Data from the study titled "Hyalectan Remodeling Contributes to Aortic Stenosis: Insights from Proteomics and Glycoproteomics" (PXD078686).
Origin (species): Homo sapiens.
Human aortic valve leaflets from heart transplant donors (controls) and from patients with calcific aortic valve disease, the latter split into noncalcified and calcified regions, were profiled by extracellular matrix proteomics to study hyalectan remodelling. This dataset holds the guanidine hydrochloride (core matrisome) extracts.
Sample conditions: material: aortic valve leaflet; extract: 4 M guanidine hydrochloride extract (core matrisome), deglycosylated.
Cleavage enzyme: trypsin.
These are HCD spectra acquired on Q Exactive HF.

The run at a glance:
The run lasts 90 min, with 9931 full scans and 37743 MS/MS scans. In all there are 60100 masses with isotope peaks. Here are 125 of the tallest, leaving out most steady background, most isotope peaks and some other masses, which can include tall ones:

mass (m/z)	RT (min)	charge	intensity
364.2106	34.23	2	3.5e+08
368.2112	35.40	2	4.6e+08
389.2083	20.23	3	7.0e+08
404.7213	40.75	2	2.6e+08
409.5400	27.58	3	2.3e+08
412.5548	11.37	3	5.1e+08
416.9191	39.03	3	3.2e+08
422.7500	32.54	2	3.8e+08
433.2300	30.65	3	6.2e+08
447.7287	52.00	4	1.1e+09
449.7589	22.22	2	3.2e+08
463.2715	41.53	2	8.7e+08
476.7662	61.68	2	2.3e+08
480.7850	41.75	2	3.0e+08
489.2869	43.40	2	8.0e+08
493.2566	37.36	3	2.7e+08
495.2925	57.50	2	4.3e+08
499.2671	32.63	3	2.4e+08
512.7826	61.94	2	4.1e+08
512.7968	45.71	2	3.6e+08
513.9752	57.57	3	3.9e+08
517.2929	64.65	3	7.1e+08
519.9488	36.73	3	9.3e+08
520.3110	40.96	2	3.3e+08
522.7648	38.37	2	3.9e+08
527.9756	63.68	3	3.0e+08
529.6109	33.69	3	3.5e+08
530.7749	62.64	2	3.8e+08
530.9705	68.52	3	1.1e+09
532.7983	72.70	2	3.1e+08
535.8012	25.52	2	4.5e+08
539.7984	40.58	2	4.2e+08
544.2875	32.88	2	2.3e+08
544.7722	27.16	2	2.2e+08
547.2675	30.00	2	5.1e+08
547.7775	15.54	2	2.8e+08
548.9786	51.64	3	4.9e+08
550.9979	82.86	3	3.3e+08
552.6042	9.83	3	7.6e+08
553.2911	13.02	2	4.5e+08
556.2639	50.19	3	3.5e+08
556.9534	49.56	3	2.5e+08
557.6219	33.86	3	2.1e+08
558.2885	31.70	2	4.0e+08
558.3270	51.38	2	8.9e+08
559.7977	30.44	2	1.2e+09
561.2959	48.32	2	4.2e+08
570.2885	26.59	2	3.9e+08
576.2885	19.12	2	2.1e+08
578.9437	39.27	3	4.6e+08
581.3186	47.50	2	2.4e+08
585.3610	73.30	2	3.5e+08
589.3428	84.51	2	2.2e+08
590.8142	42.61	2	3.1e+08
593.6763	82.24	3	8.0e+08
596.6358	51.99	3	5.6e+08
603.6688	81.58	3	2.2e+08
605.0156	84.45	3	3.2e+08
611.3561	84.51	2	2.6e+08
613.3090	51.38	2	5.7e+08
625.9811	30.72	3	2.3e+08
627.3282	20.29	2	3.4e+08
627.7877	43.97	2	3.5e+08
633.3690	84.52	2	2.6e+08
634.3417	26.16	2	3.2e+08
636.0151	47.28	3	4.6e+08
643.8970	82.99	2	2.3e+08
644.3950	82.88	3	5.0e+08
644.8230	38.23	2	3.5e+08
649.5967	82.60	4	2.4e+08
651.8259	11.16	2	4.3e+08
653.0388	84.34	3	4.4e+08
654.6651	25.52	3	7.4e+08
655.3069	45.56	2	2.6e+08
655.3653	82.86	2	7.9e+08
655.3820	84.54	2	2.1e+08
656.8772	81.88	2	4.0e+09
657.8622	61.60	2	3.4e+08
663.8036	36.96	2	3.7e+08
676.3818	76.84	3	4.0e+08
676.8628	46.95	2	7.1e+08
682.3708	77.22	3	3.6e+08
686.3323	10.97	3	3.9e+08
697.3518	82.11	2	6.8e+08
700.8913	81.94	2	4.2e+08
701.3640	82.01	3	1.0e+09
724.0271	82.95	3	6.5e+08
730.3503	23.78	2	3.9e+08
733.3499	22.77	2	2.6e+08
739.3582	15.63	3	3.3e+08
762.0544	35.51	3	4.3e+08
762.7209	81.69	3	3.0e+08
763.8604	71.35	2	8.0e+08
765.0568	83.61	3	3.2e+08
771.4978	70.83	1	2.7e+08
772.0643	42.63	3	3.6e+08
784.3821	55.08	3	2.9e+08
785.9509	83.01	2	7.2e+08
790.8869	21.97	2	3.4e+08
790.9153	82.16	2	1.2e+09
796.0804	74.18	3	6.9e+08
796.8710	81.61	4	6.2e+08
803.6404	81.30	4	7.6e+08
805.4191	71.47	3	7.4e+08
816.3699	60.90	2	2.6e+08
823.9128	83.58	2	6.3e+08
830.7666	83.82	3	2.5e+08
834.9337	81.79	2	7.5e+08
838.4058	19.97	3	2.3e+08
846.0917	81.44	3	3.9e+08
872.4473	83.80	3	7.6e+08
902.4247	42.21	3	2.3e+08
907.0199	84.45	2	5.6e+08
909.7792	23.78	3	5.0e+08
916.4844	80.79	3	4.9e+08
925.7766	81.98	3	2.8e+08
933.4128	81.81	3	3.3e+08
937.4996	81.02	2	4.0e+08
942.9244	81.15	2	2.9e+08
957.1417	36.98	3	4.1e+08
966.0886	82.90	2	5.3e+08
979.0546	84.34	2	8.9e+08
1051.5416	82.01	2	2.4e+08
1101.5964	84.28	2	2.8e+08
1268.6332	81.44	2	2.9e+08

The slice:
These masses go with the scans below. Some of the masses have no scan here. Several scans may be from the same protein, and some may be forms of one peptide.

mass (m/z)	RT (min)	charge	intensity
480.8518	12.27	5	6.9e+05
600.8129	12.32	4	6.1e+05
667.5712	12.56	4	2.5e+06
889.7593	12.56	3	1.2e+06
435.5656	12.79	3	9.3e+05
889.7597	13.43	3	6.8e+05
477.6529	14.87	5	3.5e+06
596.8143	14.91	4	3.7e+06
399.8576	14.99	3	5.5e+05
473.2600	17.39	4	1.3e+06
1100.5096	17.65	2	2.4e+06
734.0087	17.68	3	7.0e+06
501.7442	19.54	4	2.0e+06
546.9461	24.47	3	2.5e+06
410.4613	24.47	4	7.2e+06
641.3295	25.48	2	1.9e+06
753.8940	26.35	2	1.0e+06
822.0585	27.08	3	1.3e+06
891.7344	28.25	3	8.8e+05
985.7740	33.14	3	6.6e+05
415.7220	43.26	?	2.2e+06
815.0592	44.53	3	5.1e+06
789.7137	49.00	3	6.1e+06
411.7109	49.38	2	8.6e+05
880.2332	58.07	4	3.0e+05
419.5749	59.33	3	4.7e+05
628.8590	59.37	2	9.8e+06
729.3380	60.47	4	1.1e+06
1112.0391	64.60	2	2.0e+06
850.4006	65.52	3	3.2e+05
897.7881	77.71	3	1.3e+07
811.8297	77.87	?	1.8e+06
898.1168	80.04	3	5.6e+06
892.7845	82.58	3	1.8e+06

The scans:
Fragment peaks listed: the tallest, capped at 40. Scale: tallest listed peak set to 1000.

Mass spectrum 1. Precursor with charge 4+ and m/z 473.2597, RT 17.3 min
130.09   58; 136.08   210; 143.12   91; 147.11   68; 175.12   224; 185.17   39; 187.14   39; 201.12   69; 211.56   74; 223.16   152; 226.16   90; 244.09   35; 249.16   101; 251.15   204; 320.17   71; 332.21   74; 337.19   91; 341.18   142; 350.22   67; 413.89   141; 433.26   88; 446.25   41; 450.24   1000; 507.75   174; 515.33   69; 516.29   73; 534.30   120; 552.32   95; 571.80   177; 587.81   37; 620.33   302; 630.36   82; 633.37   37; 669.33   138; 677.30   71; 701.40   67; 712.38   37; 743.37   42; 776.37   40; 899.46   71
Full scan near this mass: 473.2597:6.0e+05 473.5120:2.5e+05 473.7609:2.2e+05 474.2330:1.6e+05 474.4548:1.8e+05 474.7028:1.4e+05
Peak annotations: 450.24: y8 2+, 620.33: y11 2+, 175.12: y1, 251.15: b2, 571.80: y10 2+, 507.75: y9 2+, 223.16: a2, 341.18: int. PKD, 413.89: y11 3+, 534.30: b5-H2O, 552.32: b5, 337.19: y6 2+, 226.16: int. PK, 433.26: b4-H2O, 332.21: b3-H2O, 201.12: int. VT, 350.22: b3, 633.37: b6-H2O
ID: HLVTTVPKDPEAAEARR
Confidence: 0.99
Could also be: none

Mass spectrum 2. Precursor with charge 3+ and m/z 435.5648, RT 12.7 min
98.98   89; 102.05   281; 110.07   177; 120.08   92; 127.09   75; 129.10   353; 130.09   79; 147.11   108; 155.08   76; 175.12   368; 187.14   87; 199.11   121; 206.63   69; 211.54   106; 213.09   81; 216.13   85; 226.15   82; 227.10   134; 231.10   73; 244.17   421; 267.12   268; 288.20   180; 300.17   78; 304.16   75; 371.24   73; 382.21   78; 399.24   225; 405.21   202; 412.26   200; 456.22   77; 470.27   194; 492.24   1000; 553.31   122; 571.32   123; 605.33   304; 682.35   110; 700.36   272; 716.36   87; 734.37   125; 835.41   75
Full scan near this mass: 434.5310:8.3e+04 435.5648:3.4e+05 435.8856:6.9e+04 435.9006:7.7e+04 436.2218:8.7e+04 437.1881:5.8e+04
Peak annotations: 492.24: y4, 175.12: y1, 605.33: y5, 102.05: imm(E), 700.36: b7, 399.24: b4, 405.21: y3, 470.27: b5, 734.37: y6, 571.32: b6, 553.31: b6-H2O, 682.35: b7-H2O, 716.36: y6-H2O, 213.09: int. TE-H2O, 382.21: b4-NH3, 300.17: b3, 835.41: y7, 304.16: y2, 371.24: a4, 231.10: int. TE
ID: KGNVATEISTER
Confidence: 0.99
Could also be: none

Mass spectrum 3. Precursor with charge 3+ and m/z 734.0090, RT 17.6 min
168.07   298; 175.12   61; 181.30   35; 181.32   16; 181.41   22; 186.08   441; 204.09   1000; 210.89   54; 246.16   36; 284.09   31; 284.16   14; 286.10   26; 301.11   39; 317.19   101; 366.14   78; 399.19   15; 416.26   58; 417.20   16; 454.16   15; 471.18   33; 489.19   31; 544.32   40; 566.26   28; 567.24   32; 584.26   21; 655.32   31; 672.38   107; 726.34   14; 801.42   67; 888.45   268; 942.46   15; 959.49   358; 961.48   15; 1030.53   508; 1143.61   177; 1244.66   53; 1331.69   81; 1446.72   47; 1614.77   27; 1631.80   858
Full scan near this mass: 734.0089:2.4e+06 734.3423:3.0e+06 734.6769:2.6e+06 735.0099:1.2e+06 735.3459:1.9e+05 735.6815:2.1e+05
Peak annotations: 204.09: HexNAc oxonium, 1631.80: Y0, 1030.53: y10, 186.08: HexNAc-H2O oxonium, 959.49: y9, 168.07: HexNAc-2H2O oxonium, 888.45: y8, 1143.61: y11, 672.38: y6, 317.19: y3, 1331.69: y13, 366.14: HexHexNAc oxonium, 801.42: y7, 175.12: y1, 416.26: y4, 1244.66: y12, 1446.72: y14, 544.32: y5, 301.11: b3, 246.16: y2, 471.18: b5-H2O, 489.19: b5, 284.09: b3-NH3, 417.20: int. DSTI, 942.46: y9-NH3, 726.34: b8-H2O
ID: GQDSTIAASEQQVAAR plus O-linked sugar of composition HexNAc2Hex1 (+568.212 Da), site not determined
Confidence: 0.90
Could also be: none

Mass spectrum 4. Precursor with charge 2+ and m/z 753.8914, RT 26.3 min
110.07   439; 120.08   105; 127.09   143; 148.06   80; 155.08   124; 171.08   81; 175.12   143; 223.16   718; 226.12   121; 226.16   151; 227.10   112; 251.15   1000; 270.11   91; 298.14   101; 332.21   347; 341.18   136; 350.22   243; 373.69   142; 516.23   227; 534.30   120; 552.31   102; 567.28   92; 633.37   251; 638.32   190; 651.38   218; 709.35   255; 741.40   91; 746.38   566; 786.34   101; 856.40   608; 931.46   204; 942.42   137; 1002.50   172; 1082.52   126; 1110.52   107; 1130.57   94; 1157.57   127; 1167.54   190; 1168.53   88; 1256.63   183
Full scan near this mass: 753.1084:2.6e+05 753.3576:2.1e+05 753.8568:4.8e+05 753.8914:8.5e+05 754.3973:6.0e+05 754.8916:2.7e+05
Against scan 1, the neutral mass is about 383.24 Da lighter. The peaks in common include that scan's b2, b3 and b5.
Peak annotations: 251.15: b2, 223.16: a2, 856.40: y8, 110.07: imm(H), 332.21: b3-H2O, 633.37: b6-H2O, 350.22: b3, 516.23: y5, 651.38: b6, 638.32: int. PKDPEA, 1256.63: y12, 226.16: int. PK, 341.18: int. PKD, 1157.57: y11, 534.30: b5-H2O, 227.10: int. PE, 552.31: b5, 298.14: int. PEA, 567.28: int. PKDPE, 148.06: y1
ID: HLVTTVPKDPEAAE
Confidence: 0.90
Could also be: none

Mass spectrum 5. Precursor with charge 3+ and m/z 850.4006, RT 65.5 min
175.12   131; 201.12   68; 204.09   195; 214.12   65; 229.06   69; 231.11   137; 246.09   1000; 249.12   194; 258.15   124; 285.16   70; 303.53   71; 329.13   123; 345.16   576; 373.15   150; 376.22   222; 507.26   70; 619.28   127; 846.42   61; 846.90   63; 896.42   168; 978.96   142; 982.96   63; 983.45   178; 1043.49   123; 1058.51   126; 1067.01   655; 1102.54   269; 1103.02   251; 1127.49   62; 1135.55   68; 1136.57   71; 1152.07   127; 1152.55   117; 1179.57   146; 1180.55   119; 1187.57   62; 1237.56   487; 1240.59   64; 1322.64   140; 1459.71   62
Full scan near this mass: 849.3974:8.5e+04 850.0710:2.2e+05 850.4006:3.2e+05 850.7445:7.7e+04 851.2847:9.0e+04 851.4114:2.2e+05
Peak annotations: 246.09: b2, 1067.01: y18 2+, 345.16: b3, 1102.54: y19 2+, 376.22: y3, 373.15: int. DWA, 1152.07: y20 2+, 1058.51: y18-NH3 2+, 258.15: y2-NH3, 329.13: int. PAC[+57.0215], 507.26: y4, 285.16: int. NVA, 229.06: b2-NH3, 214.12: int. NV, 982.96: y16 2+, 846.42: y14 2+
ID: MNVAPAC[+57.0215]LPERDWAESTLMTQK as its M+1 isotope
Confidence: 0.35
Could also be: something unlisted (0.65)

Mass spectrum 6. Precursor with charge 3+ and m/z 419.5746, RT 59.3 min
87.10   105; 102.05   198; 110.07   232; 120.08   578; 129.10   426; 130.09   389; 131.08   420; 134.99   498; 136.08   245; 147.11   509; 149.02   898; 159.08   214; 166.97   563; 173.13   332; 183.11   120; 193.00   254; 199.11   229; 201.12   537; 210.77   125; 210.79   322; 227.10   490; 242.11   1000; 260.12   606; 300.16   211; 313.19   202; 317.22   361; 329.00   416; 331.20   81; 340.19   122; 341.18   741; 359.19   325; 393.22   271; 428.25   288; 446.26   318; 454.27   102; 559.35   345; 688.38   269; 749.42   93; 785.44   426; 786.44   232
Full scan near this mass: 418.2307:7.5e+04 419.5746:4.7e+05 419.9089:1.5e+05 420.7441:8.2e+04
Peak annotations: 242.11: b3-H2O, 341.18: b4-H2O, 260.12: b3, 201.12: int. TV, 147.11: y1, 227.10: int. PE, 129.10: y1-H2O, 785.44: y7, 131.08: a2, 130.09: y1-NH3, 317.22: y3, 559.35: y5, 173.13: int. TV-CO, 359.19: b4, 446.26: y4, 428.25: y4-H2O, 393.22: y7 2+, 688.38: y6, 199.11: int. PE-CO, 159.08: b2, 300.16: int. IEG, 102.05: imm(E), 340.19: int. IPE, 183.11: int. TV-H2O, 454.27: b5-H2O, 331.20: a4
ID: SATVIPEIEGIK
Confidence: 0.99
Could also be: none

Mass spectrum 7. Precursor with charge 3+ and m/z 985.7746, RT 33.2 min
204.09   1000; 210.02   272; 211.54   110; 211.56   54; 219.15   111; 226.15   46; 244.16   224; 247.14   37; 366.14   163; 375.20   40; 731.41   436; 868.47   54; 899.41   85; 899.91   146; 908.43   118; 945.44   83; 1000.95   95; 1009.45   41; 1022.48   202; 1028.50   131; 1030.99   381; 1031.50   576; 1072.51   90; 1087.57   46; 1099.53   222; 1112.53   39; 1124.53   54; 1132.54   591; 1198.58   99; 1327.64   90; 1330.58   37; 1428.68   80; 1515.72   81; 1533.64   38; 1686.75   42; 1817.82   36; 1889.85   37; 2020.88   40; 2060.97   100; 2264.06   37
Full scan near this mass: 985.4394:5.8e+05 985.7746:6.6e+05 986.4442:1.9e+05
Peak annotations: 204.09: HexNAc oxonium, 1132.54: Y1 2+, 1031.50: Y0 2+ iso1, 731.41: y7, 1030.99: Y0 2+, 244.16: y2, 1099.53: y10, 366.14: HexHexNAc oxonium, 899.91: y17-NH3 2+ iso1, 1028.50: y9, 219.15: a2, 2060.97: Y0, 1327.64: y12, 899.41: y17-NH3 2+, 945.44: b9-NH3, 1515.72: y14, 1428.68: y13, 868.47: y8, 226.15: y2-H2O, 375.20: b3, 247.14: b2, 1330.58: b12, 2264.06: Y1, 1817.82: b17
ID: FVQGN[+892.3172]STEVAC[+57.0215]HPGYGLPK as its M+2 isotope
Confidence: 0.90
Could also be: none

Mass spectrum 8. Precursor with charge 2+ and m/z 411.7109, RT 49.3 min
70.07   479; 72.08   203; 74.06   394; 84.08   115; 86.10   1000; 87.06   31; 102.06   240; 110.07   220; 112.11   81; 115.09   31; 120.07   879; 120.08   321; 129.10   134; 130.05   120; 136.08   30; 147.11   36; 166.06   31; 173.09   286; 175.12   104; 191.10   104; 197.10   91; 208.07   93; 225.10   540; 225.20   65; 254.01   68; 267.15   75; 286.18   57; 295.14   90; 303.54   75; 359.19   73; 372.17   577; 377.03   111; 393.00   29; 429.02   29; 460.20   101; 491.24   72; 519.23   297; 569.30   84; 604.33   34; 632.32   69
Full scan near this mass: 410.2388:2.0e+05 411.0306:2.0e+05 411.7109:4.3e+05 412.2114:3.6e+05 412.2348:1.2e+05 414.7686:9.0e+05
Peak annotations: 86.10: imm(L/I), 120.07: y1, 372.17: b3, 225.10: b2, 74.06: imm(T), 120.08: imm(F), 519.23: b4, 173.09: y2-H2O, 102.06: y1-H2O, 110.07: imm(H), 191.10: y2, 197.10: a2, 295.14: int. FF, 267.15: int. FF-CO, 359.19: y6-H2O 2+, 491.24: a4, 632.32: b5, 286.18: y3-H2O
ID: SHFFLAT
Confidence: 0.95
Could also be: none

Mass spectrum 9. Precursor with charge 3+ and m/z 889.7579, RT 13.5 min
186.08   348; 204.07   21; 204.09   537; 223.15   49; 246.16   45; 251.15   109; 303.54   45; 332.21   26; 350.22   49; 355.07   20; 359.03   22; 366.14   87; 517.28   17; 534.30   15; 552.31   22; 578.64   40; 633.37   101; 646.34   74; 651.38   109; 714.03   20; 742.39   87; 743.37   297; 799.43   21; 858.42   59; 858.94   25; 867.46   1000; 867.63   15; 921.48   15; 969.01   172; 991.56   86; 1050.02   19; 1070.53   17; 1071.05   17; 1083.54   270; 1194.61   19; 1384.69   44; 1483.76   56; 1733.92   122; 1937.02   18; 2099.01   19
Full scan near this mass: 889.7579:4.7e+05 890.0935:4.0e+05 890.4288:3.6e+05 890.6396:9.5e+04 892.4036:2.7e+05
Peak annotations: 867.46: Y0 2+, 204.09: HexNAc oxonium, 186.08: HexNAc-H2O oxonium, 743.37: y7, 1083.54: y10, 969.01: Y1 2+, 1733.92: Y0, 651.38: b6, 251.15: b2, 633.37: b6-H2O, 366.14: HexHexNAc oxonium, 742.39: y14 2+, 991.56: b9, 646.34: Y1 3+, 1483.76: y14, 223.15: a2, 350.22: b3, 246.16: y2, 1384.69: y13, 578.64: Y0 3+, 332.21: b3-H2O, 552.31: b5, 1937.02: Y1, 517.28: y5, 534.30: b5-H2O
ID: HLVTTVPKDPEAAEAR plus O-linked sugar of composition HexNAc3Hex2 (+933.344 Da), site not determined
Confidence: 0.90
Could also be: none

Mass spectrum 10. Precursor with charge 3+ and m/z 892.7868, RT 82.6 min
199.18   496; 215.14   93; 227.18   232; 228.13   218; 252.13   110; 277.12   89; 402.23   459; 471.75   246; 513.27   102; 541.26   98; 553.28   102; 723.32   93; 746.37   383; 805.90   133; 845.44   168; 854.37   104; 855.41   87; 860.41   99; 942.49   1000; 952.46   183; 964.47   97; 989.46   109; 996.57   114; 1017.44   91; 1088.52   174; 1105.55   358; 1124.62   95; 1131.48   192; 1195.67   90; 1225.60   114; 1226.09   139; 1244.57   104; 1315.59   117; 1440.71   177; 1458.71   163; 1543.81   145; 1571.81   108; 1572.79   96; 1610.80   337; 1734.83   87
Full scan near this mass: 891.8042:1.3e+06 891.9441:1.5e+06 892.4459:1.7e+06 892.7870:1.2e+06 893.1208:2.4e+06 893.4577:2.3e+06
Peak annotations: 942.49: y9, 199.18: a2, 402.23: y4, 746.37: y7, 1105.55: y10, 471.75: y9 2+, 227.18: b2, 1440.71: b13-H2O, 1088.52: b9, 845.44: y8, 1458.71: b13, 1543.81: a14, 1225.60: y22 2+, 989.46: b8, 1571.81: b14, 513.27: y5-NH3, 553.28: y10 2+, 215.14: int. IT
ID: IITESFFEVPATTIYPVSEQPSAK + a sodium ion in place of a proton (+21.982 Da) (site open)
Confidence: 0.40
Could also be: something unlisted (0.60)

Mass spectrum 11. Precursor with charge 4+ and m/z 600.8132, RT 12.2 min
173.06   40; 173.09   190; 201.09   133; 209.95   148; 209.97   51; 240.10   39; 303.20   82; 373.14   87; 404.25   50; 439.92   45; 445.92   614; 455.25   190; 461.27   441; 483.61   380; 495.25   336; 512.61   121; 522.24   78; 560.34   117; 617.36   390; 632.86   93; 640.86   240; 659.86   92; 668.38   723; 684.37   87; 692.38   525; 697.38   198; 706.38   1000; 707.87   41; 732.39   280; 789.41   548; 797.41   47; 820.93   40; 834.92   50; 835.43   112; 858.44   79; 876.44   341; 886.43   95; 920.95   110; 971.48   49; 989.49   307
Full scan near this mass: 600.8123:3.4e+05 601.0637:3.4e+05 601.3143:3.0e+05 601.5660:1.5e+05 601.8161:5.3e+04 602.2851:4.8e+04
Peak annotations: 706.38: b13 2+, 789.41: y9, 461.27: y5, 617.36: y7, 876.44: y10, 495.25: y11 2+, 989.49: y11, 732.39: y8, 640.86: b12 2+, 173.09: int. P[+15.9949]S-CO, 201.09: int. P[+15.9949]S, 560.34: y6, 920.95: b18 2+, 373.14: int. P[+15.9949]SGN[+0.9840], 303.20: y3, 858.44: y10-H2O, 404.25: y4, 834.92: b16 2+, 971.48: y11-H2O, 173.06: int. GN[+0.9840]
ID: TTTRPTRPKPSGMP[+15.9949]SGN[+0.9840]GVGTGVK
Confidence: 0.90
Could also be: none

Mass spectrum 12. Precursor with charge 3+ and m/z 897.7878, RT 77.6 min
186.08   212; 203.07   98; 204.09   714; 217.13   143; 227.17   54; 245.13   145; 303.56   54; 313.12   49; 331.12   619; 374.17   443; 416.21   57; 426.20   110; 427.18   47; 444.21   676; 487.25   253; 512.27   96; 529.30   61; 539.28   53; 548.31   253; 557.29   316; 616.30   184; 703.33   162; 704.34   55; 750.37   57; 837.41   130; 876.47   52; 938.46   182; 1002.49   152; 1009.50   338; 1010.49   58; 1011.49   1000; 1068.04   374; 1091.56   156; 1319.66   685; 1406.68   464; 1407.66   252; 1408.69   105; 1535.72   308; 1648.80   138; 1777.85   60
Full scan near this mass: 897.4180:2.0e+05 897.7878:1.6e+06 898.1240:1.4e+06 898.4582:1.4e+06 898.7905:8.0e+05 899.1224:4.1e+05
Peak annotations: 1011.49: y19 2+, 1319.66: y13, 444.21: b4, 331.12: b3, 1406.68: y14, 374.17: int. PFE, 1068.04: y20 2+, 1009.50: y10, 557.29: b5, 1535.72: y15, 487.25: int. LPFE, 548.31: y5, 616.30: int. PFELE, 938.46: y9, 703.33: int. PFELES, 1002.49: y19-H2O 2+, 245.13: int. PF, 217.13: int. PF-CO, 1648.80: y16, 837.41: y8, 426.20: b4-H2O, 203.07: b2, 529.30: a5, 1777.85: y17, 416.21: a4, 750.37: y7, 227.17: int. LI, 539.28: b5-H2O, 313.12: b3-H2O, 427.18: b4-NH3
ID: SDQLILPFELESPNVATSSDSGTRK
Confidence: 0.99
Could also be: none

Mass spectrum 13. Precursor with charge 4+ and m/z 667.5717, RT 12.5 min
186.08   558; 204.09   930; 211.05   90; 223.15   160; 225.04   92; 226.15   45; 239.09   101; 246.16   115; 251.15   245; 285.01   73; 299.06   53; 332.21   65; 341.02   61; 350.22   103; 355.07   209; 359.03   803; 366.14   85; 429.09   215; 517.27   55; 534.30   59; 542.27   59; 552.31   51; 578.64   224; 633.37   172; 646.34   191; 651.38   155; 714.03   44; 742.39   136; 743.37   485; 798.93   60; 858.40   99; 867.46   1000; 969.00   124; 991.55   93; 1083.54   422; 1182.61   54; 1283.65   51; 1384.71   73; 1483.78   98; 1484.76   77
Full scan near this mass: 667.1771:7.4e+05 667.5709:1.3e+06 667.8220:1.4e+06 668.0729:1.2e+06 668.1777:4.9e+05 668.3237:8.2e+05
Peak annotations: 867.46: Y0 2+, 204.09: HexNAc oxonium, 186.08: HexNAc-H2O oxonium, 743.37: y7, 1083.54: y10, 251.15: b2, 578.64: Y0 3+, 646.34: Y1 3+, 633.37: b6-H2O, 223.15: a2, 651.38: b6, 742.39: y14 2+, 969.00: Y1 2+, 246.16: y2, 350.22: b3, 858.40: y8, 1483.78: y14, 991.55: b9, 366.14: HexHexNAc oxonium, 1384.71: y13, 332.21: b3-H2O, 798.93: y15 2+, 534.30: b5-H2O, 542.27: y10 2+, 517.27: y5, 1182.61: y11, 552.31: b5, 1283.65: y12, 226.15: int. PK
ID: HLVTTVPKDPEAAEAR plus O-linked sugar of composition HexNAc3Hex2 (+933.344 Da), site not determined
Confidence: 0.90
Could also be: none

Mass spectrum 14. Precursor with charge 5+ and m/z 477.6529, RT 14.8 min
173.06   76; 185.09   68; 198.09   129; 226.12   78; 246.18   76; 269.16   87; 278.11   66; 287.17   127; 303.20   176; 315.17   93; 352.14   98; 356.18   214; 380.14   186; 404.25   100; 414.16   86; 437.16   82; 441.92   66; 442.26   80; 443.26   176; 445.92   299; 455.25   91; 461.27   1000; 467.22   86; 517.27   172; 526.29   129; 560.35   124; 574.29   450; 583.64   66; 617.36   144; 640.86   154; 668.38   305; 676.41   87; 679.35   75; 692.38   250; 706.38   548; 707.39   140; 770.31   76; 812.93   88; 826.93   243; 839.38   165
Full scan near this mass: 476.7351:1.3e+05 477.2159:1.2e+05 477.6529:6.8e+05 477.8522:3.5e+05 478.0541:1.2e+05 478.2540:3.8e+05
Compared with scan 11, the neutral mass is about 16.00 Da lighter. The peaks in common include that scan's b12 2+, b13 2+, y3, y4, y5, y6 and y7. Shifted by that mass, divided by the ion's charge: scan 11's b16 2+ to 826.93.
Peak annotations: 461.27: y5, 706.38: b13 2+, 826.93: b16 2+, 303.20: y3, 443.26: y5-H2O, 640.86: b12 2+, 617.36: y7, 560.35: y6, 404.25: y4, 315.17: int. GVGT, 414.16: int. PSGN[+0.9840]G, 173.06: int. GN[+0.9840], 246.18: y2, 185.09: b2-H2O
ID: TTTRPTRPKPSGMPSGN[+0.9840]GVGTGVK
Confidence: 0.85
Could also be: something unlisted (0.15)

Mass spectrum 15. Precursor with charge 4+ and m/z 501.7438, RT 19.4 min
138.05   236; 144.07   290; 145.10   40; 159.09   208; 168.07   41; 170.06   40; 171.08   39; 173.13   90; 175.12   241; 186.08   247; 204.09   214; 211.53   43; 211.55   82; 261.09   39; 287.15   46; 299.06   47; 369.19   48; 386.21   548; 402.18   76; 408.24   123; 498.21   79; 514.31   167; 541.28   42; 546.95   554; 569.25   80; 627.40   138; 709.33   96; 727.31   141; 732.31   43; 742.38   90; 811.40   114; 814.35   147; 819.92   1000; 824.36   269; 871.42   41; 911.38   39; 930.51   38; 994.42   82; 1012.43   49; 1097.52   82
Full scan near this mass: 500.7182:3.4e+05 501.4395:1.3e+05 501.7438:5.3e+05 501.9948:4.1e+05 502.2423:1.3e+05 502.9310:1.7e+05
Peak annotations: 819.92: Y0 2+, 546.95: Y0 3+, 386.21: y3, 144.07: HexNAc fragment oxonium, 824.36: b6, 186.08: HexNAc-H2O oxonium, 175.12: y1, 138.05: HexNAc fragment oxonium, 204.09: HexNAc oxonium, 514.31: y4, 627.40: y5, 408.24: y7 2+, 709.33: b5, 994.42: b8-H2O, 498.21: b8-NH3 2+, 1012.43: b8, 369.19: y3-NH3, 287.15: b2-NH3, 168.07: HexNAc-2H2O oxonium, 911.38: b7, 930.51: y8
ID: FREFEDSTLKPNR, carrying O-linked sugar of composition HexNAc1Hex1 (+365.132 Da) at an undetermined site
Confidence: 0.90
Could also be: none

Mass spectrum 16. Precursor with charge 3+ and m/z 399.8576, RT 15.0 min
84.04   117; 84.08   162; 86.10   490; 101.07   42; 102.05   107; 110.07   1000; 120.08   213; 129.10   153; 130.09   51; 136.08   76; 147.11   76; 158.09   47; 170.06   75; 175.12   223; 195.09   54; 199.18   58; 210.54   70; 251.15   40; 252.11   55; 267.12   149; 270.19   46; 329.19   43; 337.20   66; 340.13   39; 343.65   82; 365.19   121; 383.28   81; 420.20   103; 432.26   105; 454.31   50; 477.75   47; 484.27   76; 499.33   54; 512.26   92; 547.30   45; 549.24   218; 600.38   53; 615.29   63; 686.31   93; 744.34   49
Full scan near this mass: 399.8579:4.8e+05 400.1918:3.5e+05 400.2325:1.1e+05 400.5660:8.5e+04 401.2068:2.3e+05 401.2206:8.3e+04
Peak annotations: 110.07: imm(H), 86.10: imm(L/I), 175.12: y1, 549.24: y4, 120.08: imm(F), 365.19: b4, 84.04: imm(E-H2O), 102.05: imm(E), 420.20: y3, 686.31: y5, 512.26: b5, 343.65: y5 2+, 484.27: a5, 337.20: a4, 252.11: b3, 195.09: b2, 158.09: y1-NH3
ID: HGGLFHENMR
Confidence: 0.99
Could also be: none

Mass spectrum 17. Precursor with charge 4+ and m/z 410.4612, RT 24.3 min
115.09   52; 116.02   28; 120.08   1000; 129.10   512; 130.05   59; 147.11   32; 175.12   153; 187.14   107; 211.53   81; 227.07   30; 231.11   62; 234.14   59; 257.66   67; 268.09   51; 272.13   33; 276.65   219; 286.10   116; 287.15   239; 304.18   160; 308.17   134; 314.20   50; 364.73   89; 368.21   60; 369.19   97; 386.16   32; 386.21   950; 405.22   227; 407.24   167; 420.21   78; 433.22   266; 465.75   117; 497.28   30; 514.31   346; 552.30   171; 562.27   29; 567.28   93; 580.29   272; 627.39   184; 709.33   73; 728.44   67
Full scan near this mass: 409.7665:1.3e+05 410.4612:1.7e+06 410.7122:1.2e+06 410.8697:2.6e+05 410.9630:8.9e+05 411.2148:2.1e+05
Peak annotations: 120.08: imm(F), 386.21: y3, 514.31: y4, 580.29: b4, 433.22: b3, 287.15: b2-NH3, 405.22: a3, 627.39: y5, 552.30: a4, 304.18: b2, 175.12: y1, 465.75: y8 2+, 369.19: y3-NH3, 364.73: y6 2+, 709.33: b5, 257.66: y4 2+, 728.44: y6, 368.21: y3-H2O, 314.20: y5 2+, 272.13: y2-NH3, 497.28: y4-NH3, 562.27: int. REFE
ID: FREFEDSTLKPNR
Confidence: 0.99
Could also be: none

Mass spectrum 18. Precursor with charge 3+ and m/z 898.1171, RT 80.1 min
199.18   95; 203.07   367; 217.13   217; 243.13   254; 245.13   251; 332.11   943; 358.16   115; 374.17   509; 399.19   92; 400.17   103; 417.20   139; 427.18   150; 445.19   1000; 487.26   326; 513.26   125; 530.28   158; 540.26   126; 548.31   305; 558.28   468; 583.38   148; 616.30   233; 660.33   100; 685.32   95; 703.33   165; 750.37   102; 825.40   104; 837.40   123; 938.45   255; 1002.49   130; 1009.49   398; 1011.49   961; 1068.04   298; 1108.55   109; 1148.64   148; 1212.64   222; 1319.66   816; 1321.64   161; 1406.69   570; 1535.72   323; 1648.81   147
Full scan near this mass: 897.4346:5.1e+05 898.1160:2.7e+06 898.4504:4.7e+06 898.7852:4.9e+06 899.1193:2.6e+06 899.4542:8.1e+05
Relative to scan 12, the neutral mass is about 0.99 Da heavier. The peaks in common include that scan's y9, y10, y13, y14, y15, y16, y19 2+ and y20 2+. Shifted by that mass: scan 12's b3 to 332.11, b4 to 445.19, b5 to 558.28.
Peak annotations: 445.19: b4, 1011.49: y19 2+, 332.11: b3, 1319.66: y13, 1406.69: y14, 374.17: int. PFE, 558.28: b5, 1009.49: y10, 203.07: b2, 487.26: int. LPFE, 1535.72: y15, 548.31: y5, 1068.04: y20 2+, 938.45: y9, 243.13: int. Q[+0.9840]L, 245.13: int. PF, 616.30: int. PFELE, 217.13: int. PF-CO, 703.33: int. PFELES, 530.28: a5, 427.18: b4-H2O, 1648.81: y16, 417.20: a4, 1002.49: y19-H2O 2+, 540.26: b5-H2O, 837.40: y8, 358.16: int. DQ[+0.9840]L, 1108.55: y11, 750.37: y7, 660.33: y13 2+
ID: SDQ[+0.9840]LILPFELESPNVATSSDSGTRK
Confidence: 0.99
Could also be: none

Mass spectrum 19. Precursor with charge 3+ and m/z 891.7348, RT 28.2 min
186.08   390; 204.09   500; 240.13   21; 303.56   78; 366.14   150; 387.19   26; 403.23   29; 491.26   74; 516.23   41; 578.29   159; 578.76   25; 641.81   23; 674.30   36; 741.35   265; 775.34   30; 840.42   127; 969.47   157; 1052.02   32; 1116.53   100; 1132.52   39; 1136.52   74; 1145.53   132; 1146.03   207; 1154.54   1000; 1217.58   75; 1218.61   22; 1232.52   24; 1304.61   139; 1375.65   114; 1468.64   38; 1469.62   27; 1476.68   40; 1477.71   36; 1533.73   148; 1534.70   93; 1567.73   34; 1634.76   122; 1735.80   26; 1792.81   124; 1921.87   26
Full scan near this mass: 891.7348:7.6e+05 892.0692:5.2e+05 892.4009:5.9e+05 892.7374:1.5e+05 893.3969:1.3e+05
Peak annotations: 1154.54: Y0 2+, 204.09: HexNAc oxonium, 186.08: HexNAc-H2O oxonium, 741.35: y6, 578.29: y5, 969.47: y8, 366.14: HexHexNAc oxonium, 1533.73: y14, 1304.61: y11, 840.42: y7, 1792.81: y17, 1634.76: y15, 1375.65: y12, 1116.53: y9, 1217.58: y10, 491.26: y4, 516.23: b4, 1476.68: y13, 1468.64: b14, 674.30: b6, 1567.73: b15, 775.34: b7, 1735.80: y16, 387.19: b3, 1921.87: y18, 240.13: b2-H2O
ID: KEEEGTTGTASTFEVYSSTQR with O-linked sugar of composition HexNAc1Hex1 (+365.132 Da) (unlocalised)
Confidence: 0.90
Could also be: none

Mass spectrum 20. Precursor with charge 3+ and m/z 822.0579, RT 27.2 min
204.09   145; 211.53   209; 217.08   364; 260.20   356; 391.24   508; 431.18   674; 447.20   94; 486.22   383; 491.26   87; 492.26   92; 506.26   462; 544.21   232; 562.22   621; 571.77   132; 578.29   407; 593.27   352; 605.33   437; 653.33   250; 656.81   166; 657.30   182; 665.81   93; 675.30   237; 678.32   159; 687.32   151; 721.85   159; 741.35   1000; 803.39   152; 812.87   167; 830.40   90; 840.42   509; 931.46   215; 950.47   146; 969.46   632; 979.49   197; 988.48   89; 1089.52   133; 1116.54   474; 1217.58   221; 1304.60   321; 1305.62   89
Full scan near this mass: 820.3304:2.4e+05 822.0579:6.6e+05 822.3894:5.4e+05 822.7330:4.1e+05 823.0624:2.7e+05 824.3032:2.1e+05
Peak annotations: 741.35: y6, 969.46: y8, 840.42: y7, 1116.54: y9, 578.29: y5, 486.22: b9-NH3 2+, 1304.60: y11, 1217.58: y10, 812.87: b15 2+, 1089.52: b10, 571.77: b11-H2O 2+, 665.81: b13-H2O 2+, 830.40: b7, 988.48: b9, 491.26: y4
ID: RKEEEGTTGTASTFEVYSSTQR
Confidence: 0.99
Could also be: none

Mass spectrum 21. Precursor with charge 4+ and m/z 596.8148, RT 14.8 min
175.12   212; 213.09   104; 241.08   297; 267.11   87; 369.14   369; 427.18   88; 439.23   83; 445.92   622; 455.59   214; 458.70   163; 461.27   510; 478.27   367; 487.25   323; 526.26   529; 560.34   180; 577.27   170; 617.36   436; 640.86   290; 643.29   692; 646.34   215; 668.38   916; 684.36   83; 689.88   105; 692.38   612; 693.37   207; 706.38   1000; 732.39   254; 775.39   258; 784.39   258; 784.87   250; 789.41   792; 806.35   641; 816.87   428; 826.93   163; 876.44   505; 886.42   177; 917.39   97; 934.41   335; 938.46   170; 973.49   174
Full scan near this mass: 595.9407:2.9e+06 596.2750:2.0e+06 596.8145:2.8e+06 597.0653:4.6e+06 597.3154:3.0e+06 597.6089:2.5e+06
The same neutral mass as scan 14, in a different charge state and at about the same time. Shared peaks include that scan's b12 2+, b13 2+, b16 2+, y5, y6 and y7.
Peak annotations: 706.38: b13 2+, 789.41: y9, 461.27: y5, 876.44: y10, 617.36: y7, 487.25: y11 2+, 640.86: b12 2+, 732.39: y8, 560.34: y6, 973.49: y11, 826.93: b16 2+
ID: TTTRPTRPKPSGMPSGN[+0.9840]GVGTGVK
Confidence: 0.90
Could also be: none

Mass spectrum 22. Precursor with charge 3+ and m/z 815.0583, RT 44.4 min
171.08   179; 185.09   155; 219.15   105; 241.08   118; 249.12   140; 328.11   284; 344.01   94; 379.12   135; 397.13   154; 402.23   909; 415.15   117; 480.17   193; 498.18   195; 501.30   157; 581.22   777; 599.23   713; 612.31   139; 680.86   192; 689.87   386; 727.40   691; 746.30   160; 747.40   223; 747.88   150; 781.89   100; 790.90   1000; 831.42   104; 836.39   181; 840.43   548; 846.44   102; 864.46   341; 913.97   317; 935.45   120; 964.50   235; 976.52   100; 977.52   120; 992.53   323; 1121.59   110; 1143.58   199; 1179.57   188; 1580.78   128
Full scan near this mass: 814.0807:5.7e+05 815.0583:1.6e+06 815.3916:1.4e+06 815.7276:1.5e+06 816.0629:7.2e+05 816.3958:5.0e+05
Peak annotations: 790.90: y15 2+, 402.23: y4, 599.23: b6-H2O, 727.40: y7, 840.43: y16 2+, 689.87: y13 2+, 864.46: y8, 913.97: y17 2+, 328.11: b3, 964.50: y18 2+, 498.18: b5-H2O, 680.86: y13-H2O 2+, 746.30: b7-H2O, 501.30: y5, 185.09: int. PS, 397.13: b4-H2O, 249.12: int. TF, 1580.78: y15, 241.08: b2, 415.15: b4, 1121.59: y10, 831.42: y16-H2O 2+, 781.89: y15-H2O 2+
ID: [-17.0265]-QESSTTFVSDGSLEKHPEVPSAK
Confidence: 0.99
Could also be: none

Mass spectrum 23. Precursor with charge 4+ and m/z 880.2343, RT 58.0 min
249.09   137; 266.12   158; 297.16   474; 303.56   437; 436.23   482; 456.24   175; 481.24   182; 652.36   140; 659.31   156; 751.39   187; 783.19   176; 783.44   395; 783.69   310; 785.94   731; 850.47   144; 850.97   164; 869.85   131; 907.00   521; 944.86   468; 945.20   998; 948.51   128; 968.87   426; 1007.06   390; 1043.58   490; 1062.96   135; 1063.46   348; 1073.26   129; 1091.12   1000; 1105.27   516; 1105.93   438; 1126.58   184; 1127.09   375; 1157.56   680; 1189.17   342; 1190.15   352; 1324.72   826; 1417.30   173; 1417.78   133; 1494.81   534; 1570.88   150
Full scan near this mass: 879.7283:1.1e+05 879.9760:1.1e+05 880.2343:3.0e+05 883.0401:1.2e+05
Peak annotations: 1091.12: y21 2+, 945.20: y27 3+ iso1, 785.94: y15 2+, 907.00: y17 2+, 1043.58: y30 3+, 297.16: int. PQA, 944.86: y27 3+, 1007.06: y19 2+, 1189.17: y23 2+, 481.24: int. PSPQA, 456.24: int. PETK, 850.97: y16 2+ iso1, 1570.88: y15, 850.47: y16 2+, 652.36: int. PETKPV
ID: TTPSPQAPETKPVPATVLEPVTLRPEASTTLASK as its M+3 isotope
Confidence: 0.60
Could also be: something unlisted (0.40)

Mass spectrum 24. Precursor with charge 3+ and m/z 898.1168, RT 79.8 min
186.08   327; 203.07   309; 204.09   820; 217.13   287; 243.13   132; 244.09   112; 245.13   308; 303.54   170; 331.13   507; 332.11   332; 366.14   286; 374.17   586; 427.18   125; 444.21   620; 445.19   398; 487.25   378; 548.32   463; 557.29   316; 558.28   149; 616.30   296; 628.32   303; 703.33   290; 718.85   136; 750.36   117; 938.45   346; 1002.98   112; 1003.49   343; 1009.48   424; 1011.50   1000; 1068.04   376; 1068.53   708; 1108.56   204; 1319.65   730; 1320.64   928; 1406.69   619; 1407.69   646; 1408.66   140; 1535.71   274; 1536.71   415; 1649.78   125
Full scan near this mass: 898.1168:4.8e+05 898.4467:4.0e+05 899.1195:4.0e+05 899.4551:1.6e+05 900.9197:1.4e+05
Peak annotations: 1011.50: y19 2+, 1320.64: y13 iso1, 1319.65: y13, 1068.53: y20 2+ iso1, 1407.69: y14 iso1, 444.21: b4, 1406.69: y14, 374.17: int. PFE, 331.13: b3, 548.32: y5, 1009.48: y10, 1536.71: y15 iso1, 487.25: int. LPFE, 1068.04: y20 2+, 938.45: y9, 1003.49: y19-NH3 2+ iso1, 557.29: b5, 203.07: b2, 245.13: int. PF, 616.30: int. PFELE, 703.33: int. PFELES, 217.13: int. PF-CO, 1535.71: y15, 1108.56: y11, 243.13: int. EL, 427.18: b4-NH3, 750.36: y7, 244.09: int. DQ, 1002.98: y19-NH3 2+
ID: SDQLILPFELESPNVATSSDSGTRK as its M+1 isotope
Confidence: 0.50
Could also be: SDQLILPFELESPN[+0.9840]VATSSDSGTRK (0.20); SDQ[+0.9840]LILPFELESPNVATSSDSGTRK (0.10); something unlisted (0.20)

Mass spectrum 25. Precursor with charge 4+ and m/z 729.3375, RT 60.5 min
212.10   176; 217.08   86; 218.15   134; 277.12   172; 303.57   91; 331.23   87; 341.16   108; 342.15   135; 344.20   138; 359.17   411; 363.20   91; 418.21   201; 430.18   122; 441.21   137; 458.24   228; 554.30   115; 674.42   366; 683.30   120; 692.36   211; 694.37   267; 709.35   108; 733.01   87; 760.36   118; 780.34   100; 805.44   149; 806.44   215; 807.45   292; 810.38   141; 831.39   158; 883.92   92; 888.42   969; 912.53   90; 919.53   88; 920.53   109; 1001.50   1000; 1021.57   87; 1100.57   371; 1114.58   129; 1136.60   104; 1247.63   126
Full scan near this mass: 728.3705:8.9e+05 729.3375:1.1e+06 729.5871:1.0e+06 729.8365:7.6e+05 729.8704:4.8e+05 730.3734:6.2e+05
Peak annotations: 674.42: y6, 810.38: y15 2+, 218.15: y2, 1114.58: y10, 709.35: y13 2+, 883.92: y16 2+, 912.53: y8, 331.23: y3
ID: GQFESVAPSQN[+0.9840]FSDSSESDTHPFVIAK as its M+2 isotope
Confidence: 0.55
Could also be: GQ[+0.9840]FESVAPSQNFSDSSESDTHPFVIAK as its M+2 isotope (0.15); GQFESVAPSQ[+0.9840]NFSDSSESDTHPFVIAK as its M+2 isotope (0.15); something unlisted (0.15)

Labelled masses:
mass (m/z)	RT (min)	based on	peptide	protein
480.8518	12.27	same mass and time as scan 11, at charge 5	TTTRPTRPKPSGMP[+15.9949]SGN[+0.9840]GVGTGVK	ABI3BP (or a close relative)
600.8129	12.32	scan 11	TTTRPTRPKPSGMP[+15.9949]SGN[+0.9840]GVGTGVK	ABI3BP (or a close relative)
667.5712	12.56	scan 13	HLVTTVPKDPEAAEAR with O-linked sugar of composition HexNAc3Hex2 (+933.344 Da) (unlocalised)	VCAN
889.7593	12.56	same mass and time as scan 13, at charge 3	HLVTTVPKDPEAAEAR plus O-linked sugar of composition HexNAc3Hex2 (+933.344 Da), site not determined	VCAN
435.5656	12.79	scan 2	KGNVATEISTER	APOB
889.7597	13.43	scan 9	HLVTTVPKDPEAAEAR with O-linked sugar of composition HexNAc3Hex2 (+933.344 Da); the site is not settled	VCAN
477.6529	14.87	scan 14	TTTRPTRPKPSGMPSGN[+0.9840]GVGTGVK	ABI3BP (or a close relative)
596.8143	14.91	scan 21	TTTRPTRPKPSGMPSGN[+0.9840]GVGTGVK	ABI3BP (or a close relative)
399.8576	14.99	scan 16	HGGLFHENMR	CFHR3
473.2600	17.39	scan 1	HLVTTVPKDPEAAEARR	VCAN
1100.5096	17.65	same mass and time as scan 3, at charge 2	GQDSTIAASEQQVAAR and O-linked sugar of composition HexNAc2Hex1 (+568.212 Da), position not fixed by the fragments	VCAN
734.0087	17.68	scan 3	GQDSTIAASEQQVAAR and O-linked sugar of composition HexNAc2Hex1 (+568.212 Da), position not fixed by the fragments	VCAN
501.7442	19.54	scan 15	FREFEDSTLKPNR with O-linked sugar of composition HexNAc1Hex1 (+365.132 Da) (unlocalised)	VCAN
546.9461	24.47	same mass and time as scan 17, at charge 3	FREFEDSTLKPNR	VCAN
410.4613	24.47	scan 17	FREFEDSTLKPNR	VCAN
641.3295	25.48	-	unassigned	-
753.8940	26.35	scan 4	HLVTTVPKDPEAAE	VCAN
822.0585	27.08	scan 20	RKEEEGTTGTASTFEVYSSTQR	VCAN
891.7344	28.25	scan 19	KEEEGTTGTASTFEVYSSTQR with O-linked sugar of composition HexNAc1Hex1 (+365.132 Da) (unlocalised)	VCAN
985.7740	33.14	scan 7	FVQGN[+892.3172]STEVAC[+57.0215]HPGYGLPK as its M+2 isotope	CFHR3
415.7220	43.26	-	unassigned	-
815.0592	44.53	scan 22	[-17.0265]-QESSTTFVSDGSLEKHPEVPSAK	VCAN
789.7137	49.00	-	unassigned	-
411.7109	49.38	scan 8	SHFFLAT	VCAN
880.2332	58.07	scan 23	TTPSPQAPETKPVPATVLEPVTLRPEASTTLASK as its M+3 isotope (uncertain)	ABI3BP, if the peptide is right
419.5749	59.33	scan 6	SATVIPEIEGIK	VCAN
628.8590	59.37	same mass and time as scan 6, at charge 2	SATVIPEIEGIK	VCAN
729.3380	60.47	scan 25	GQFESVAPSQN[+0.9840]FSDSSESDTHPFVIAK as its M+2 isotope (uncertain)	VCAN
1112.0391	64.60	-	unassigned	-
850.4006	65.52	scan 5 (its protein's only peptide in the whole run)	MNVAPAC[+57.0215]LPERDWAESTLMTQK as its M+1 isotope (only a guess)	F10, if the peptide is right (rests on one peptide)
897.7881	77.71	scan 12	SDQLILPFELESPNVATSSDSGTRK	VCAN
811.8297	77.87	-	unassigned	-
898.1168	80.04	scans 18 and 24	SDQ[+0.9840]LILPFELESPNVATSSDSGTRK	VCAN
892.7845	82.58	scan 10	IITESFFEVPATTIYPVSEQPSAK with a sodium ion in place of a proton (+21.982 Da); the site is not settled (only a guess)	VCAN, if the peptide is right

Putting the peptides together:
- Scans 1, 3, 4, 6, 8, 9, 12, 13, 15, 17, 18, 19, 20, 22 and 25: 12 peptides of Versican core protein (VCAN, P13611). These scans cover residues 1415-1458, 1725-1771, 2203-2209, 2453-2475, 2524-2536, 2699-2710 and 3021-3036 of its 3396 residues. Scans 10 and 24 may belong here too.
- Scans 7 and 16: 2 peptides of Complement factor H-related protein 3 (CFHR3, Q02985). These scans cover residues 30-39 and 104-122 of its 330 residues.